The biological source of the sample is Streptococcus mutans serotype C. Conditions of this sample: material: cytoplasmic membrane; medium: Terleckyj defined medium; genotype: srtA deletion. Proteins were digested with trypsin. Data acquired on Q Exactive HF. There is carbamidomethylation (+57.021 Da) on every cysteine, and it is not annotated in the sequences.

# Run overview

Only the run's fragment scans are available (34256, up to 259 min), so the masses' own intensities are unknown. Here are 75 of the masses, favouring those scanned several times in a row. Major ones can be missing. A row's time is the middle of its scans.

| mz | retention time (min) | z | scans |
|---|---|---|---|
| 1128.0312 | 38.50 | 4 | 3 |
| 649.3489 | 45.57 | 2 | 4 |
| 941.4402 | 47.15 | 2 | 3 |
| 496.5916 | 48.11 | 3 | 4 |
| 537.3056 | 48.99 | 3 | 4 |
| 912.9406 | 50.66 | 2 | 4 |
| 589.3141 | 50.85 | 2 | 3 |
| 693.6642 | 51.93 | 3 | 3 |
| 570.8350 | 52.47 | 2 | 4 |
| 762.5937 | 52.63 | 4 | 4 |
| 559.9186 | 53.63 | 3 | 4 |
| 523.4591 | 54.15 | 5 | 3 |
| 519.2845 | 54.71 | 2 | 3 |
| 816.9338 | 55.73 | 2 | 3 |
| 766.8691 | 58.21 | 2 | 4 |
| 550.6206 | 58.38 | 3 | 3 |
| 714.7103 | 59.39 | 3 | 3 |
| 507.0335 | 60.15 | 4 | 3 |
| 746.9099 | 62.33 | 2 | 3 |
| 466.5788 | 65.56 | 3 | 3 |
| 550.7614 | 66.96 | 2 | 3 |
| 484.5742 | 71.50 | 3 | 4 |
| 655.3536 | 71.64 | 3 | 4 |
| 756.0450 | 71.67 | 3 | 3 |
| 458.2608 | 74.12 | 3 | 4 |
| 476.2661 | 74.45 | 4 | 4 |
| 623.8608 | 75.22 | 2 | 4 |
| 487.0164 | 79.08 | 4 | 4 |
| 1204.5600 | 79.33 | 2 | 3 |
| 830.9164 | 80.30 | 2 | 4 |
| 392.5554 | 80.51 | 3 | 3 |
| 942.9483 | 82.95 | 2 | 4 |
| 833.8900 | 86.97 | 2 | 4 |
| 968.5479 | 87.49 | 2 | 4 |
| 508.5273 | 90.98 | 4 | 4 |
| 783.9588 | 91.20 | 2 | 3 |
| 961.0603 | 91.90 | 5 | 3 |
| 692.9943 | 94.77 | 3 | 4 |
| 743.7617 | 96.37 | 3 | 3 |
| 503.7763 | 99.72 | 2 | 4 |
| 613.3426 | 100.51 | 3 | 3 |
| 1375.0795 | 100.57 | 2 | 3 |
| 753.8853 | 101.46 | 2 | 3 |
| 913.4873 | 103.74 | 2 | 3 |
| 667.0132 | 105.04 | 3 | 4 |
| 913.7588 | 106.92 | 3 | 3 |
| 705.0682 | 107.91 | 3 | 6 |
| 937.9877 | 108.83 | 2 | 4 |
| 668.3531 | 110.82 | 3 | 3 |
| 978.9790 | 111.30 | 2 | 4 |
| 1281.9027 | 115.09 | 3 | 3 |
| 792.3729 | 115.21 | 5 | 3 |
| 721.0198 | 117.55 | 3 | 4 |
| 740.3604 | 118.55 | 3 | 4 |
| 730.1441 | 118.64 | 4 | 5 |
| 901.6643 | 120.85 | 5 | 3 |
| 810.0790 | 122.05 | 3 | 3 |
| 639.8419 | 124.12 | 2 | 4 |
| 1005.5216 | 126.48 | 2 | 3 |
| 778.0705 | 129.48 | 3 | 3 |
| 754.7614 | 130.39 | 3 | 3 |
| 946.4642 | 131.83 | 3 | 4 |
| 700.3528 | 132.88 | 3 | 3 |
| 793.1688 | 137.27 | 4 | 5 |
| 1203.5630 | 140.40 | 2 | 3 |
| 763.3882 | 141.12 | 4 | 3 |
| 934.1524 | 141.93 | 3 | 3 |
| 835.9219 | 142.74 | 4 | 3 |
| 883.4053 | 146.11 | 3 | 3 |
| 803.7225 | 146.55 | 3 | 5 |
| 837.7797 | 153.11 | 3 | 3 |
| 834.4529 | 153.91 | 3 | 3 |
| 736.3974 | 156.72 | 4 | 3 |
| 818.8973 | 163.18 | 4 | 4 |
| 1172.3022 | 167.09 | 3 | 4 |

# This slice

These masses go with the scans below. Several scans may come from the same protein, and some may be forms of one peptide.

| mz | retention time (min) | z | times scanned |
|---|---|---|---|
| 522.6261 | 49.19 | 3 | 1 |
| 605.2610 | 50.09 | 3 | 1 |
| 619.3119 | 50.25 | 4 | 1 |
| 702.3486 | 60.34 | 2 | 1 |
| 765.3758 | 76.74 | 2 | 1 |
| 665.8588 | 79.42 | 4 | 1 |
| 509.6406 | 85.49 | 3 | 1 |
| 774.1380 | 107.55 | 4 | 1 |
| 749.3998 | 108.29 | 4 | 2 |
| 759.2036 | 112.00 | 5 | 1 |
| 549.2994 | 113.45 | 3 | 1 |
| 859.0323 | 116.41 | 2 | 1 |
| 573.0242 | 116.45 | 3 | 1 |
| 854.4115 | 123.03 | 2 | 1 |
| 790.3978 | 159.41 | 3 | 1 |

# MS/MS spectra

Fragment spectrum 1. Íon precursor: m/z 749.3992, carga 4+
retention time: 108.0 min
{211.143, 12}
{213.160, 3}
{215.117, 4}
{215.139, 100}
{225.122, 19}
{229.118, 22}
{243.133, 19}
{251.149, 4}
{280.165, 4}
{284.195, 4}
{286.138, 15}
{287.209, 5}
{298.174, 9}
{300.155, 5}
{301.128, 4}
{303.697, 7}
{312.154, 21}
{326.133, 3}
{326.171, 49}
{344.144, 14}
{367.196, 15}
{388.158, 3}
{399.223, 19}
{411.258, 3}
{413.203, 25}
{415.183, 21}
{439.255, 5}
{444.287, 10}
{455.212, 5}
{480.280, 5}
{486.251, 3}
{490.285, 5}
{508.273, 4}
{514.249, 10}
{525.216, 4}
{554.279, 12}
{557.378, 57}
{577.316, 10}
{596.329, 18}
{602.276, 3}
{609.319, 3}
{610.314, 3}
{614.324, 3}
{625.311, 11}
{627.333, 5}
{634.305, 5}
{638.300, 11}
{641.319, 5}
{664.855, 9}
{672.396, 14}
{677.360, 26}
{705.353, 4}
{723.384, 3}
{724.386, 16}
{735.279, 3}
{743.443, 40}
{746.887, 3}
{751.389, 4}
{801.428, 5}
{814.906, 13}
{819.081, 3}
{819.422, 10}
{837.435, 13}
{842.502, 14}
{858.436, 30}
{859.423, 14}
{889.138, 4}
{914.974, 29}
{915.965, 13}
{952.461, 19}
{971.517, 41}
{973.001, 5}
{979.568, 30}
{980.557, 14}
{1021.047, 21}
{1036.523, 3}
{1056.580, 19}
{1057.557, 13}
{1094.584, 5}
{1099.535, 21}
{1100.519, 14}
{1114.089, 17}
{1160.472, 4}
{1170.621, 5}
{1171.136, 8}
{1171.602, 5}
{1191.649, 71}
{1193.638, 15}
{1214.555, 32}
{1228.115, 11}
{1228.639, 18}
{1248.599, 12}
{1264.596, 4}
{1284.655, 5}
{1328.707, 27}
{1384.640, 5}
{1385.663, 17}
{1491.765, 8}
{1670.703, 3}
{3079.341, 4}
Best hit: EISPLDLDAVIISHYHPDHVADLGVLR (99%)
Matched peaks:
| m/z | ion |
|---|---|
| 444.287 | y4 |
| 557.378 | y5 |
| 672.396 | y6 |
| 743.443 | y7 |
| 842.502 | y8 |
| 979.568 | y9 |
| 490.285 | y9^2 |
| 1094.584 | y10 |
| 1191.649 | y11 |
| 596.329 | y11^2 |
| 1328.707 | y12 |
| 664.855 | y12^2 |
| 1491.765 | y13 |
| 814.906 | y14^2 |
| 858.436 | y15^2 |
| 914.974 | y16^2 |
| 610.314 | y16^3 |
| 971.517 | y17^2 |
| 1021.047 | y18^2 |
| 1056.580 | y19^2 |
| 1114.089 | y20^2 |
| 1170.621 | y21^2 |
| 819.081 | y22^3 |
| 889.138 | y24^3 |
| 243.133 | b2 |
| 751.389 | b20^3 |
| 225.122 | b2-H2O |
| 312.154 | b3-H2O |
| 215.139 | a2 |
| 211.143 | int. PL |
| 213.160 | int. VI |
| 229.118 | int. LD |
| 280.165 | int. ISP-H2O |
| 286.138 | int. DAV |
| 298.174 | int. ISP |
| 300.155 | int. LDA |
| 301.128 | int. HY |
| 326.171 | int. PLD |
| 344.144 | int. DLD |
| 388.158 | int. SHY |
| 411.258 | int. ISPL |
| 413.203 | int. SPLD |
| 415.183 | int. DLDA |
| 439.255 | int. PLDL |
| 525.216 | int. SHYH |
| 554.279 | int. PLDLD |
| 819.422 | y22^3 13C |
Probable second peptide in the scan: LGIDFDDLELYGK, 2+, precursor 749.38. Ions: b3 284.195, y3 367.196, b4 399.223, y4 480.280, y5 609.319, y7 837.435, y8 952.461, y10 1214.555

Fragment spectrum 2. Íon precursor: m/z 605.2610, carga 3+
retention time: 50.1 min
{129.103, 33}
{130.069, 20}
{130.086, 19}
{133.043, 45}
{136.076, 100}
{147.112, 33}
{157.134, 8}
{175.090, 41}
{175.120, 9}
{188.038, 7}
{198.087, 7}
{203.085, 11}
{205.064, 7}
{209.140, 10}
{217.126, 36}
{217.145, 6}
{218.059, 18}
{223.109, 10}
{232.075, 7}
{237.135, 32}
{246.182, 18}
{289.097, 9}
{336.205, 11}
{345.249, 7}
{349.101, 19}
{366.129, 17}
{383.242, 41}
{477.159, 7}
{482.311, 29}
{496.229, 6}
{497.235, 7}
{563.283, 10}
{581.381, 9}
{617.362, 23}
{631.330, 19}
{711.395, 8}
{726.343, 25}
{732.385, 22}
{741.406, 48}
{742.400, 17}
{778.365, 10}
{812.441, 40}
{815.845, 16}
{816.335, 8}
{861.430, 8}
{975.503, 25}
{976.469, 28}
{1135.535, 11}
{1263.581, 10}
Best hit: MACGMGACYACVVHVK (99%)
Matched peaks:
| m/z | ion |
|---|---|
| 147.112 | y1 |
| 246.182 | y2 |
| 383.242 | y3 |
| 482.311 | y4 |
| 581.381 | y5 |
| 741.406 | y6 |
| 812.441 | y7 |
| 975.503 | y8 |
| 1135.535 | y9 |
| 1263.581 | y11 |
| 726.343 | y13^2 |
| 203.085 | b2 |
| 129.103 | y1-H2O |
| 130.086 | y1-NH3 |
| 175.090 | a2 |
| 209.140 | int. VH-CO |
| 218.059 | int. CG |
| 232.075 | int. AC |
| 237.135 | int. VH |
| 289.097 | int. ACG |
| 336.205 | int. VVH |
| 349.101 | int. CGM |
| 133.043 | immonium C(cam) |
| 136.076 | immonium Y |
Probable second peptide in the scan: DGKVYYLDEDSGQVVK, 3+, precursor 605.63. Ions: y3 345.249, b5 563.283, y6 617.362, y7 732.385, y8 861.430

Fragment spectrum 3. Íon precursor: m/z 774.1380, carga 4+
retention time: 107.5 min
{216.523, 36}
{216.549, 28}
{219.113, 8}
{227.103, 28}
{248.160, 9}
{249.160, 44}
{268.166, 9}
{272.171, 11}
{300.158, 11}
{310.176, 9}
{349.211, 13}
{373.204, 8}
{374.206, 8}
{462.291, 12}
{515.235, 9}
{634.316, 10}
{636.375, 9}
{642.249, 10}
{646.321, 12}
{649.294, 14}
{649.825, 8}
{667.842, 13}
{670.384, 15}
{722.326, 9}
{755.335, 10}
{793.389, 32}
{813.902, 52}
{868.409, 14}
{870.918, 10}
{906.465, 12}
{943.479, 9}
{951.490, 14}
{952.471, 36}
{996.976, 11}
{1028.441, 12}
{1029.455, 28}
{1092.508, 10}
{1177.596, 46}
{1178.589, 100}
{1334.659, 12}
Best hit: FAAGADLFLADVYLYEGNENHIAHLTTK (90%)
Matched peaks:
| m/z | ion |
|---|---|
| 248.160 | y2 |
| 349.211 | y3 |
| 462.291 | y4 |
| 670.384 | y6 |
| 1334.659 | y12 |
| 667.842 | y12^2 |
| 813.902 | y14^2 |
| 219.113 | b2 |
| 646.321 | b7 |
| 793.389 | b8 |
| 906.465 | b9 |

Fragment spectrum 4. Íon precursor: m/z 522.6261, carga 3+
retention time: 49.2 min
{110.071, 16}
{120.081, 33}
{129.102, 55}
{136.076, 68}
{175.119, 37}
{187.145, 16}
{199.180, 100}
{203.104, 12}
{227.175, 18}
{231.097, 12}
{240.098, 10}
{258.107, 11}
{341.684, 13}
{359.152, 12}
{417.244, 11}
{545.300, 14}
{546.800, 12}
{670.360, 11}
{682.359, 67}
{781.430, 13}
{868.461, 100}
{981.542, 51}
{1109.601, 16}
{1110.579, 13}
Best hit: ILTEQLSVHQIER (99%)
Matched peaks:
| m/z | ion |
|---|---|
| 175.119 | y1 |
| 417.244 | y3 |
| 545.300 | y4 |
| 682.359 | y5 |
| 341.684 | y5^2 |
| 781.430 | y6 |
| 868.461 | y7 |
| 981.542 | y8 |
| 1109.601 | y9 |
| 227.175 | b2 |
| 199.180 | a2 |
| 203.104 | int. TE-CO |
| 231.097 | int. TE |
| 240.098 | int. EQ-H2O |
| 258.107 | int. EQ |
| 110.071 | immonium H |

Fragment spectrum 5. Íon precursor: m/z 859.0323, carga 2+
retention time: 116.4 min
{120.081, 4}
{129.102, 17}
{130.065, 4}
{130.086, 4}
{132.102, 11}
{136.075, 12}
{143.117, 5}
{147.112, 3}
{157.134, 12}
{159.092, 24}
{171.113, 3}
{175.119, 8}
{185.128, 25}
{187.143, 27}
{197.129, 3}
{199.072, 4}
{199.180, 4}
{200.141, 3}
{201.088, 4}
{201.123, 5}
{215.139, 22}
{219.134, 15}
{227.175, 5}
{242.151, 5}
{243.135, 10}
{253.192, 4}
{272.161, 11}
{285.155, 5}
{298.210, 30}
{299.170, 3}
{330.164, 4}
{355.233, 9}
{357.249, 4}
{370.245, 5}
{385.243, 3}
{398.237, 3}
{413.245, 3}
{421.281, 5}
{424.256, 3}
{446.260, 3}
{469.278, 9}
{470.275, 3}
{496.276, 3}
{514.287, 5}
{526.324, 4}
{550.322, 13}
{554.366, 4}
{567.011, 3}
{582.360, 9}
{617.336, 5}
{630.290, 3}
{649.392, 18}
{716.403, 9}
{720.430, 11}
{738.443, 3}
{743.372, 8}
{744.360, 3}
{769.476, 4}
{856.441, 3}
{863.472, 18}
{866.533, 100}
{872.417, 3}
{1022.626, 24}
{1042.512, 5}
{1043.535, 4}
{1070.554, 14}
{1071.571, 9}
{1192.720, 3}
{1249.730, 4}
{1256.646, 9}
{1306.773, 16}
Best hit: ALIIGGGIGVPPLLEVAK (99%)
Matched peaks:
| m/z | ion |
|---|---|
| 147.112 | y1 |
| 446.260 | y4 |
| 769.476 | y7 |
| 866.533 | y8 |
| 1022.626 | y10 |
| 1192.720 | y12 |
| 1249.730 | y13 |
| 1306.773 | y14 |
| 185.128 | b2 |
| 298.210 | b3 |
| 582.360 | b7 |
| 129.102 | y1-H2O |
| 130.086 | y1-NH3 |
| 200.141 | y2-H2O |
| 201.123 | y2-NH3 |
| 157.134 | a2 |
| 554.366 | a7 |
| 285.155 | int. IGGG |
| 421.281 | int. PPLL |
| 550.322 | int. PPLLE |
| 649.392 | int. PPLLEV |

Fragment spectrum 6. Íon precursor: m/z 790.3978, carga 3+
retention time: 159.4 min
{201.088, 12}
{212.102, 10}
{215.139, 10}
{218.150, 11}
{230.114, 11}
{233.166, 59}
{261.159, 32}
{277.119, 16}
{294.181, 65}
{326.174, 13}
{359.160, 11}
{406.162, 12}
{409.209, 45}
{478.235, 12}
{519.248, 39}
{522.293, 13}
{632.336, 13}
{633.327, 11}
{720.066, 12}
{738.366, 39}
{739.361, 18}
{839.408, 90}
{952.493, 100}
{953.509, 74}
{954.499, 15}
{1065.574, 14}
Best hit: LFEEITQEAENILTSEIDFK (99%)
Matched peaks:
| m/z | ion |
|---|---|
| 294.181 | y2 |
| 409.209 | y3 |
| 522.293 | y4 |
| 326.174 | y5^2 |
| 738.366 | y6 |
| 839.408 | y7 |
| 952.493 | y8 |
| 1065.574 | y9 |
| 261.159 | b2 |
| 519.248 | b4 |
| 632.336 | b5 |
| 633.327 | y5-H2O |
| 233.166 | a2 |
| 201.088 | int. EA |
| 212.102 | int. TQ-H2O |
| 215.139 | int. IT |
| 230.114 | int. TQ |
| 277.119 | int. FE |
| 406.162 | int. FEE |

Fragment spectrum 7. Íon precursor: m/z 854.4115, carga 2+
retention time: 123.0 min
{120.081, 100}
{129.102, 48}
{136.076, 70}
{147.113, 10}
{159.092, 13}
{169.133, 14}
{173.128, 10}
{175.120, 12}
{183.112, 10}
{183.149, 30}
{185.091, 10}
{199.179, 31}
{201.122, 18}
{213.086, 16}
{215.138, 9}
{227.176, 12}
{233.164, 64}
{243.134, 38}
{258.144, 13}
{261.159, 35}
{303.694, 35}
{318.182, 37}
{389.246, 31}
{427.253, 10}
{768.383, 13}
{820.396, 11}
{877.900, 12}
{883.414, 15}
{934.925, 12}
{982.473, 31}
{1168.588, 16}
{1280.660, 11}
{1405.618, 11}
Best hit: none found

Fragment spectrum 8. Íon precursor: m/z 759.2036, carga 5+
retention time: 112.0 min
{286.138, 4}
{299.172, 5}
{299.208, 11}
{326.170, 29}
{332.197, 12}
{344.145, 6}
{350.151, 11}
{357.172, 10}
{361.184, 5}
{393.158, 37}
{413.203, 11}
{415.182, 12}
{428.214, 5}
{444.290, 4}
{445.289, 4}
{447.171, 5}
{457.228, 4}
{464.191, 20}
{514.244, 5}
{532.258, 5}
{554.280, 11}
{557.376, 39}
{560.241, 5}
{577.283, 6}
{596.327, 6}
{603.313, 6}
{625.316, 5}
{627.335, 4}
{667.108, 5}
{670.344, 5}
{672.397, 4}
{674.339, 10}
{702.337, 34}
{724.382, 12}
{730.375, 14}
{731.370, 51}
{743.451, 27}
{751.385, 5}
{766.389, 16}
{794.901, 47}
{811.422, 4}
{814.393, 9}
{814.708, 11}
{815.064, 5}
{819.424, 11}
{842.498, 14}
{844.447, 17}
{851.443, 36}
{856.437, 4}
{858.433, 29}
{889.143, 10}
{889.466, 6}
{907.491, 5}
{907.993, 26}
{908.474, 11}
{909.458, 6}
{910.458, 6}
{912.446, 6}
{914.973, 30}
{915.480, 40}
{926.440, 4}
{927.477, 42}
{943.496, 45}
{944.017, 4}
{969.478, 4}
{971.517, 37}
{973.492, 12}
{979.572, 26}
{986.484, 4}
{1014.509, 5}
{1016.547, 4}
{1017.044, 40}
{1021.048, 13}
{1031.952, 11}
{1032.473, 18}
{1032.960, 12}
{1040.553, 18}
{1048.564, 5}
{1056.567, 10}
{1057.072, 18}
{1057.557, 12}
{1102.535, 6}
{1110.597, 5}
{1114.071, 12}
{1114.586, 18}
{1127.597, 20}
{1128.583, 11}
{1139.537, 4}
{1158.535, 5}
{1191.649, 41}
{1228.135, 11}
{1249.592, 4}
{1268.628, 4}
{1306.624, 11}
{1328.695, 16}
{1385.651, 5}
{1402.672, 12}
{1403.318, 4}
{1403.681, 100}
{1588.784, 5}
Compared with scan 1, the neutral mass is about 797.41 Da heavier. The peaks in common include that scan's y12, y15^2, y16^2, y17^2, y18^2, y19^2, y20^2 and y24^3. Moved by the same mass: scan 1's b2 to 1040.553 (b9 here).
Best hit: ALNELEKEISPLDLDAVIISHYHPDHVADLGVLR (99%)
Matched peaks:
| m/z | ion |
|---|---|
| 444.290 | y4 |
| 557.376 | y5 |
| 672.397 | y6 |
| 743.451 | y7 |
| 842.498 | y8 |
| 979.572 | y9 |
| 1191.649 | y11 |
| 596.327 | y11^2 |
| 1328.695 | y12 |
| 858.433 | y15^2 |
| 914.973 | y16^2 |
| 971.517 | y17^2 |
| 1021.048 | y18^2 |
| 1056.567 | y19^2 |
| 1114.071 | y20^2 |
| 1228.135 | y22^2 |
| 889.143 | y24^3 |
| 299.172 | b3 |
| 428.214 | b4 |
| 670.344 | b6 |
| 927.477 | b8 |
| 1040.553 | b9 |
| 1127.597 | b10 |
| 909.458 | b8-H2O |
| 910.458 | b8-NH3 |
| 286.138 | int. DAV |
| 326.170 | int. PLD |
| 344.145 | int. DLD |
| 413.203 | int. SPLD |
| 415.182 | int. DLDA |
| 457.228 | int. LDLD |
| 554.280 | int. PLDLD |
| 625.316 | int. PLDLDA |
| 915.480 | y16^2 13C |
| 1057.072 | y19^2 13C |

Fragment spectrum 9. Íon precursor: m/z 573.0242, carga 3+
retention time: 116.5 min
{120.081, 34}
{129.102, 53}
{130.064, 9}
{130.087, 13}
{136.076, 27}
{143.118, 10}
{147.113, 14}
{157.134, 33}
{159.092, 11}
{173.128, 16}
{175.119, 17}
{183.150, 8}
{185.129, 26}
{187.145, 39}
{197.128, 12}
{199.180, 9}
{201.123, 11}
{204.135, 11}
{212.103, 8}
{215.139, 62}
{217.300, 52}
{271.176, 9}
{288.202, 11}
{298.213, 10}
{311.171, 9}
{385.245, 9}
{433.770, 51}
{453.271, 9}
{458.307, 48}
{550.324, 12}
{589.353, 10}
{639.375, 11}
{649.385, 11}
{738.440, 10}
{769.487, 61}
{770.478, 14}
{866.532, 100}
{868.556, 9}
The same neutral mass as scan 5, at another charge and at about the same time. Recurring here: that scan's b2, b3, y1, y7 and y8.
Best hit: ALIIGGGIGVPPLLEVAK (90%)
Matched peaks:
| m/z | ion |
|---|---|
| 147.113 | y1 |
| 769.487 | y7 |
| 385.245 | y7^2 |
| 866.532 | y8 |
| 433.770 | y8^2 |
| 185.129 | b2 |
| 298.213 | b3 |
| 129.102 | y1-H2O |
| 130.087 | y1-NH3 |
| 201.123 | y2-NH3 |
| 157.134 | a2 |
| 453.271 | int. PLLE |
| 550.324 | int. PPLLE |

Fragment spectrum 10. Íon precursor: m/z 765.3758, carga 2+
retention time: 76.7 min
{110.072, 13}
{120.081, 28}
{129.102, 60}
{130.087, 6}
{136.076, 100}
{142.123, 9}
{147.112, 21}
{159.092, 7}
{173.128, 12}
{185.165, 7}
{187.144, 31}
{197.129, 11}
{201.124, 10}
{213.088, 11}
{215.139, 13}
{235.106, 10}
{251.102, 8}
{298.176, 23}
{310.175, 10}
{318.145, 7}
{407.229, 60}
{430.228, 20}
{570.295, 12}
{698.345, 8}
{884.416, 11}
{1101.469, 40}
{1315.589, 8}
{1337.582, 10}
Best hit: LTTLGCWGAYPYK (99%)
Matched peaks:
| m/z | ion |
|---|---|
| 147.112 | y1 |
| 310.175 | y2 |
| 407.229 | y3 |
| 570.295 | y4 |
| 698.345 | y6 |
| 884.416 | y7 |
| 1101.469 | y9 |
| 1315.589 | y11 |
| 215.139 | b2 |
| 129.102 | y1-H2O |
| 130.087 | y1-NH3 |
| 197.129 | b2-H2O |
| 298.176 | b3-H2O |
| 187.144 | a2 |
| 235.106 | int. AY |
| 136.076 | immonium Y |
| 159.092 | immonium W |

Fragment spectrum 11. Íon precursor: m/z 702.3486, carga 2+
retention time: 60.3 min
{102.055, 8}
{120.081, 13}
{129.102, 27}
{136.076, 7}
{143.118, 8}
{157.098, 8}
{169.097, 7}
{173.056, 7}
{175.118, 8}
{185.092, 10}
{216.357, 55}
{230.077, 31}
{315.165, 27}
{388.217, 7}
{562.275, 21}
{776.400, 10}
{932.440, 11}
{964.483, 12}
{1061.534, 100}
Best hit: unassigned

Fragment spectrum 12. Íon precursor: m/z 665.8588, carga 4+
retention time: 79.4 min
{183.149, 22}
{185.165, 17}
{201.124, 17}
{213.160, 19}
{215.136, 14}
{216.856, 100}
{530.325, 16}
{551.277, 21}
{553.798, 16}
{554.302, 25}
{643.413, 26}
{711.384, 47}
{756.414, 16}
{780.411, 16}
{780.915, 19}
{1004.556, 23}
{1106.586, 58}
Best hit: LVLTHM(ox)PPVPPAGIDPDNHLEILR (90%)
Matched peaks:
| m/z | ion |
|---|---|
| 530.325 | y4 |
| 643.413 | y5 |
| 1106.586 | y9 |
| 553.798 | y9^2 |
| 780.411 | y14^2 |
| 213.160 | b2 |
| 711.384 | b6 |
| 1004.556 | b9 |
| 185.165 | a2 |
| 215.136 | int. LT |
| 551.277 | int. PPAGID |
| 780.915 | y14^2 13C |

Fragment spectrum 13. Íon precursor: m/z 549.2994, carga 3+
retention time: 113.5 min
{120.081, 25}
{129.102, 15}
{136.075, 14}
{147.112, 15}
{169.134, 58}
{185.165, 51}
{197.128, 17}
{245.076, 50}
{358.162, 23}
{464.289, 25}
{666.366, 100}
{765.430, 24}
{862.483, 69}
Best hit: IVDELDVPVMAFGLK (90%)
Matched peaks:
| m/z | ion |
|---|---|
| 147.112 | y1 |
| 464.289 | y4 |
| 666.366 | y6 |
| 765.430 | y7 |
| 862.483 | y8 |
| 129.102 | y1-H2O |
| 185.165 | a2 |
| 169.134 | int. VP-CO |
| 197.128 | int. VP |
| 245.076 | int. DE |
| 358.162 | int. DEL |
| 120.081 | immonium F |

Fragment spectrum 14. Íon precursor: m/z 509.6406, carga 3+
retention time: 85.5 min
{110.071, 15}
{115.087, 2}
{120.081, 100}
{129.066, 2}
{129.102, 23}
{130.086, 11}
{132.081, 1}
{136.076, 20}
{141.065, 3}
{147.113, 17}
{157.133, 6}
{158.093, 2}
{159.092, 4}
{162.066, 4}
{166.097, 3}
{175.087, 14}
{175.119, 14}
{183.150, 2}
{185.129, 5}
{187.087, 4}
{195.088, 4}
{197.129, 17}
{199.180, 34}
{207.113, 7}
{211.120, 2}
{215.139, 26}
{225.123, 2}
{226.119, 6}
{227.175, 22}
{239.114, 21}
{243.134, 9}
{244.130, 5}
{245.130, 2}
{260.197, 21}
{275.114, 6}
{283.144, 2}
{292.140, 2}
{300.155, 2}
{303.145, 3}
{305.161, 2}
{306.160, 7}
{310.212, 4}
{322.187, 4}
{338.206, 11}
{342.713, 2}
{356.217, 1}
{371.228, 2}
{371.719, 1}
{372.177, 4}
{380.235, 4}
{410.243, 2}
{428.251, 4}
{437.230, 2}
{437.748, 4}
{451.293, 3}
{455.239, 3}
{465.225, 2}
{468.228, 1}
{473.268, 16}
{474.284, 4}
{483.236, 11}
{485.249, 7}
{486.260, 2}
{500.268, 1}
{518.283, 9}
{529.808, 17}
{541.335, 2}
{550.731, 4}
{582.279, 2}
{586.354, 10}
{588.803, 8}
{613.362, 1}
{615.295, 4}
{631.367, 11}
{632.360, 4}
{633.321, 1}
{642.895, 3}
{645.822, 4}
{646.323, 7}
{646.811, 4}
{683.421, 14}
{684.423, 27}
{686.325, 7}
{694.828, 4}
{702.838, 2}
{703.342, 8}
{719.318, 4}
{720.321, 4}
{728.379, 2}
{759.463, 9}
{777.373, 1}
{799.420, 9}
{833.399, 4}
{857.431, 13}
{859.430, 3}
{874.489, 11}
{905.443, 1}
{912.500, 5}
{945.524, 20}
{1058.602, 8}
Best hit: ELLLLADKIEEIK (99%)
Matched peaks:
| m/z | ion |
|---|---|
| 147.113 | y1 |
| 260.197 | y2 |
| 518.283 | y4 |
| 631.367 | y5 |
| 759.463 | y6 |
| 380.235 | y6^2 |
| 874.489 | y7 |
| 437.748 | y7^2 |
| 945.524 | y8 |
| 473.268 | y8^2 |
| 1058.602 | y9 |
| 529.808 | y9^2 |
| 586.354 | y10^2 |
| 642.895 | y11^2 |
| 243.134 | b2 |
| 356.217 | b3 |
| 129.102 | y1-H2O |
| 130.086 | y1-NH3 |
| 371.228 | y3-H2O |
| 500.268 | y4-H2O |
| 613.362 | y5-H2O |
| 371.719 | y6-NH3^2 |
| 225.123 | b2-H2O |
| 338.206 | b3-H2O |
| 451.293 | b4-H2O |
| 215.139 | a2 |
| 300.155 | int. LAD |
| 372.177 | int. IEE |
| 428.251 | int. LADK |
| 486.260 | int. DKIE |

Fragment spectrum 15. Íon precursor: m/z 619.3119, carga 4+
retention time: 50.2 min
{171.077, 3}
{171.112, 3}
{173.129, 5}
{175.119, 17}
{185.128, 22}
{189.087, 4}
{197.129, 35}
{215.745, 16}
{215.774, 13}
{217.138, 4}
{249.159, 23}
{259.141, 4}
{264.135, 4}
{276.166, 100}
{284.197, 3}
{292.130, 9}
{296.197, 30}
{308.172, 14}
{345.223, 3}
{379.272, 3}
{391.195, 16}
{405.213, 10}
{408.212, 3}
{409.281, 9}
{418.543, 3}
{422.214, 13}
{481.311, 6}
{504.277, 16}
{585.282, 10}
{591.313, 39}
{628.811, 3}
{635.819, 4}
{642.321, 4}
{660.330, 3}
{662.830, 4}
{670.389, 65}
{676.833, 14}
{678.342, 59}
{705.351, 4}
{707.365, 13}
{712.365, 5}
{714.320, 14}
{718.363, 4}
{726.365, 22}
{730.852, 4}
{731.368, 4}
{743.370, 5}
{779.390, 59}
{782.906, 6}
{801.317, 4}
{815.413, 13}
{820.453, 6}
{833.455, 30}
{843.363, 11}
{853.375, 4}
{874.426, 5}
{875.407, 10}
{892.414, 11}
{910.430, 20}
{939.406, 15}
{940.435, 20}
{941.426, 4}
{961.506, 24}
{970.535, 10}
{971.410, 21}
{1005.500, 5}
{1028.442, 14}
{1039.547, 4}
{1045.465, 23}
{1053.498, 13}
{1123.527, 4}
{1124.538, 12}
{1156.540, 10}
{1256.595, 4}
Best hit: VAHNYEEQGKPVVIMTSSLDTR (99%)
Matched peaks:
| m/z | ion |
|---|---|
| 175.119 | y1 |
| 276.166 | y2 |
| 391.195 | y3 |
| 504.277 | y4 |
| 591.313 | y5 |
| 678.342 | y6 |
| 779.390 | y7 |
| 910.430 | y8 |
| 171.112 | b2 |
| 308.172 | b3 |
| 422.214 | b4 |
| 585.282 | b5 |
| 714.320 | b6 |
| 843.363 | b7 |
| 971.410 | b8 |
| 1028.442 | b9 |
| 1156.540 | b10 |
| 676.833 | b12^2 |
| 726.365 | b13^2 |
| 782.906 | b14^2 |
| 259.141 | y2-NH3 |
| 660.330 | y6-H2O |
| 892.414 | y8-H2O |
| 1005.500 | y9-H2O |
| 171.077 | int. TS-H2O |
| 189.087 | int. TS |
| 197.129 | int. PV |
| 296.197 | int. PVV |
| 409.281 | int. PVVI |

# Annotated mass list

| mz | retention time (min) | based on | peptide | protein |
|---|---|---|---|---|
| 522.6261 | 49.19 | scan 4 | ILTEQLSVHQIER | ParB/RepB/Spo0J family partition protein (A0AAX1K1B7) |
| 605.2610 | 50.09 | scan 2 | MACGMGACYACVVHVK | pyrK |
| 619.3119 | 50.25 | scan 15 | VAHNYEEQGKPVVIMTSSLDTR | tdk |
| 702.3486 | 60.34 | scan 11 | not assigned | - |
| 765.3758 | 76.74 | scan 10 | LTTLGCWGAYPYK | Metallo-beta-lactamase domain-containing protein (Q8DVZ0) |
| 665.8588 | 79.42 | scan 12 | LVLTHM(ox)PPVPPAGIDPDNHLEILR | Metallo-beta-lactamase domain-containing protein (Q8DVZ0) |
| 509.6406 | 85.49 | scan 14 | ELLLLADKIEEIK | tdk |
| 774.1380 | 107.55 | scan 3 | FAAGADLFLADVYLYEGNENHIAHLTTK | Metallo-beta-lactamase domain-containing protein (Q8DVZ0) |
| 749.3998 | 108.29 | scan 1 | EISPLDLDAVIISHYHPDHVADLGVLR | Metallo-beta-lactamase domain-containing protein (Q8DVZ0) |
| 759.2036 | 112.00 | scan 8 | ALNELEKEISPLDLDAVIISHYHPDHVADLGVLR | Metallo-beta-lactamase domain-containing protein (Q8DVZ0) |
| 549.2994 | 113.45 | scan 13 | IVDELDVPVMAFGLK | tdk |
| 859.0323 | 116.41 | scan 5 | ALIIGGGIGVPPLLEVAK | pyrK |
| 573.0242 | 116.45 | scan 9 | ALIIGGGIGVPPLLEVAK | pyrK |
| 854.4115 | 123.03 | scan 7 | not assigned | - |
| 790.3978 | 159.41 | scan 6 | LFEEITQEAENILTSEIDFK | Transcriptional regulator (TetR family) (Q8DTH8) |

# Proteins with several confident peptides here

- Scans 1, 3, 8, 10 and 12: 5 peptides of Metallo-beta-lactamase domain-containing protein (SMU_303, Q8DVZ0). These scans cover residues 3-15, 40-73, 168-195 and 209-232 of its 258 residues.
- Scans 2, 5 and 9: 2 peptides of Dihydroorotate dehydrogenase B (NAD(+)), electron transfer subunit (pyrK, Q8DTU9). These scans cover residues 109-126 and 218-233 of its 258 residues.
- Scans 13, 14 and 15: 3 peptides of Thymidine kinase (tdk, Q8DU63). These scans cover residues 25-46, 104-118 and 131-143 of its 194 residues.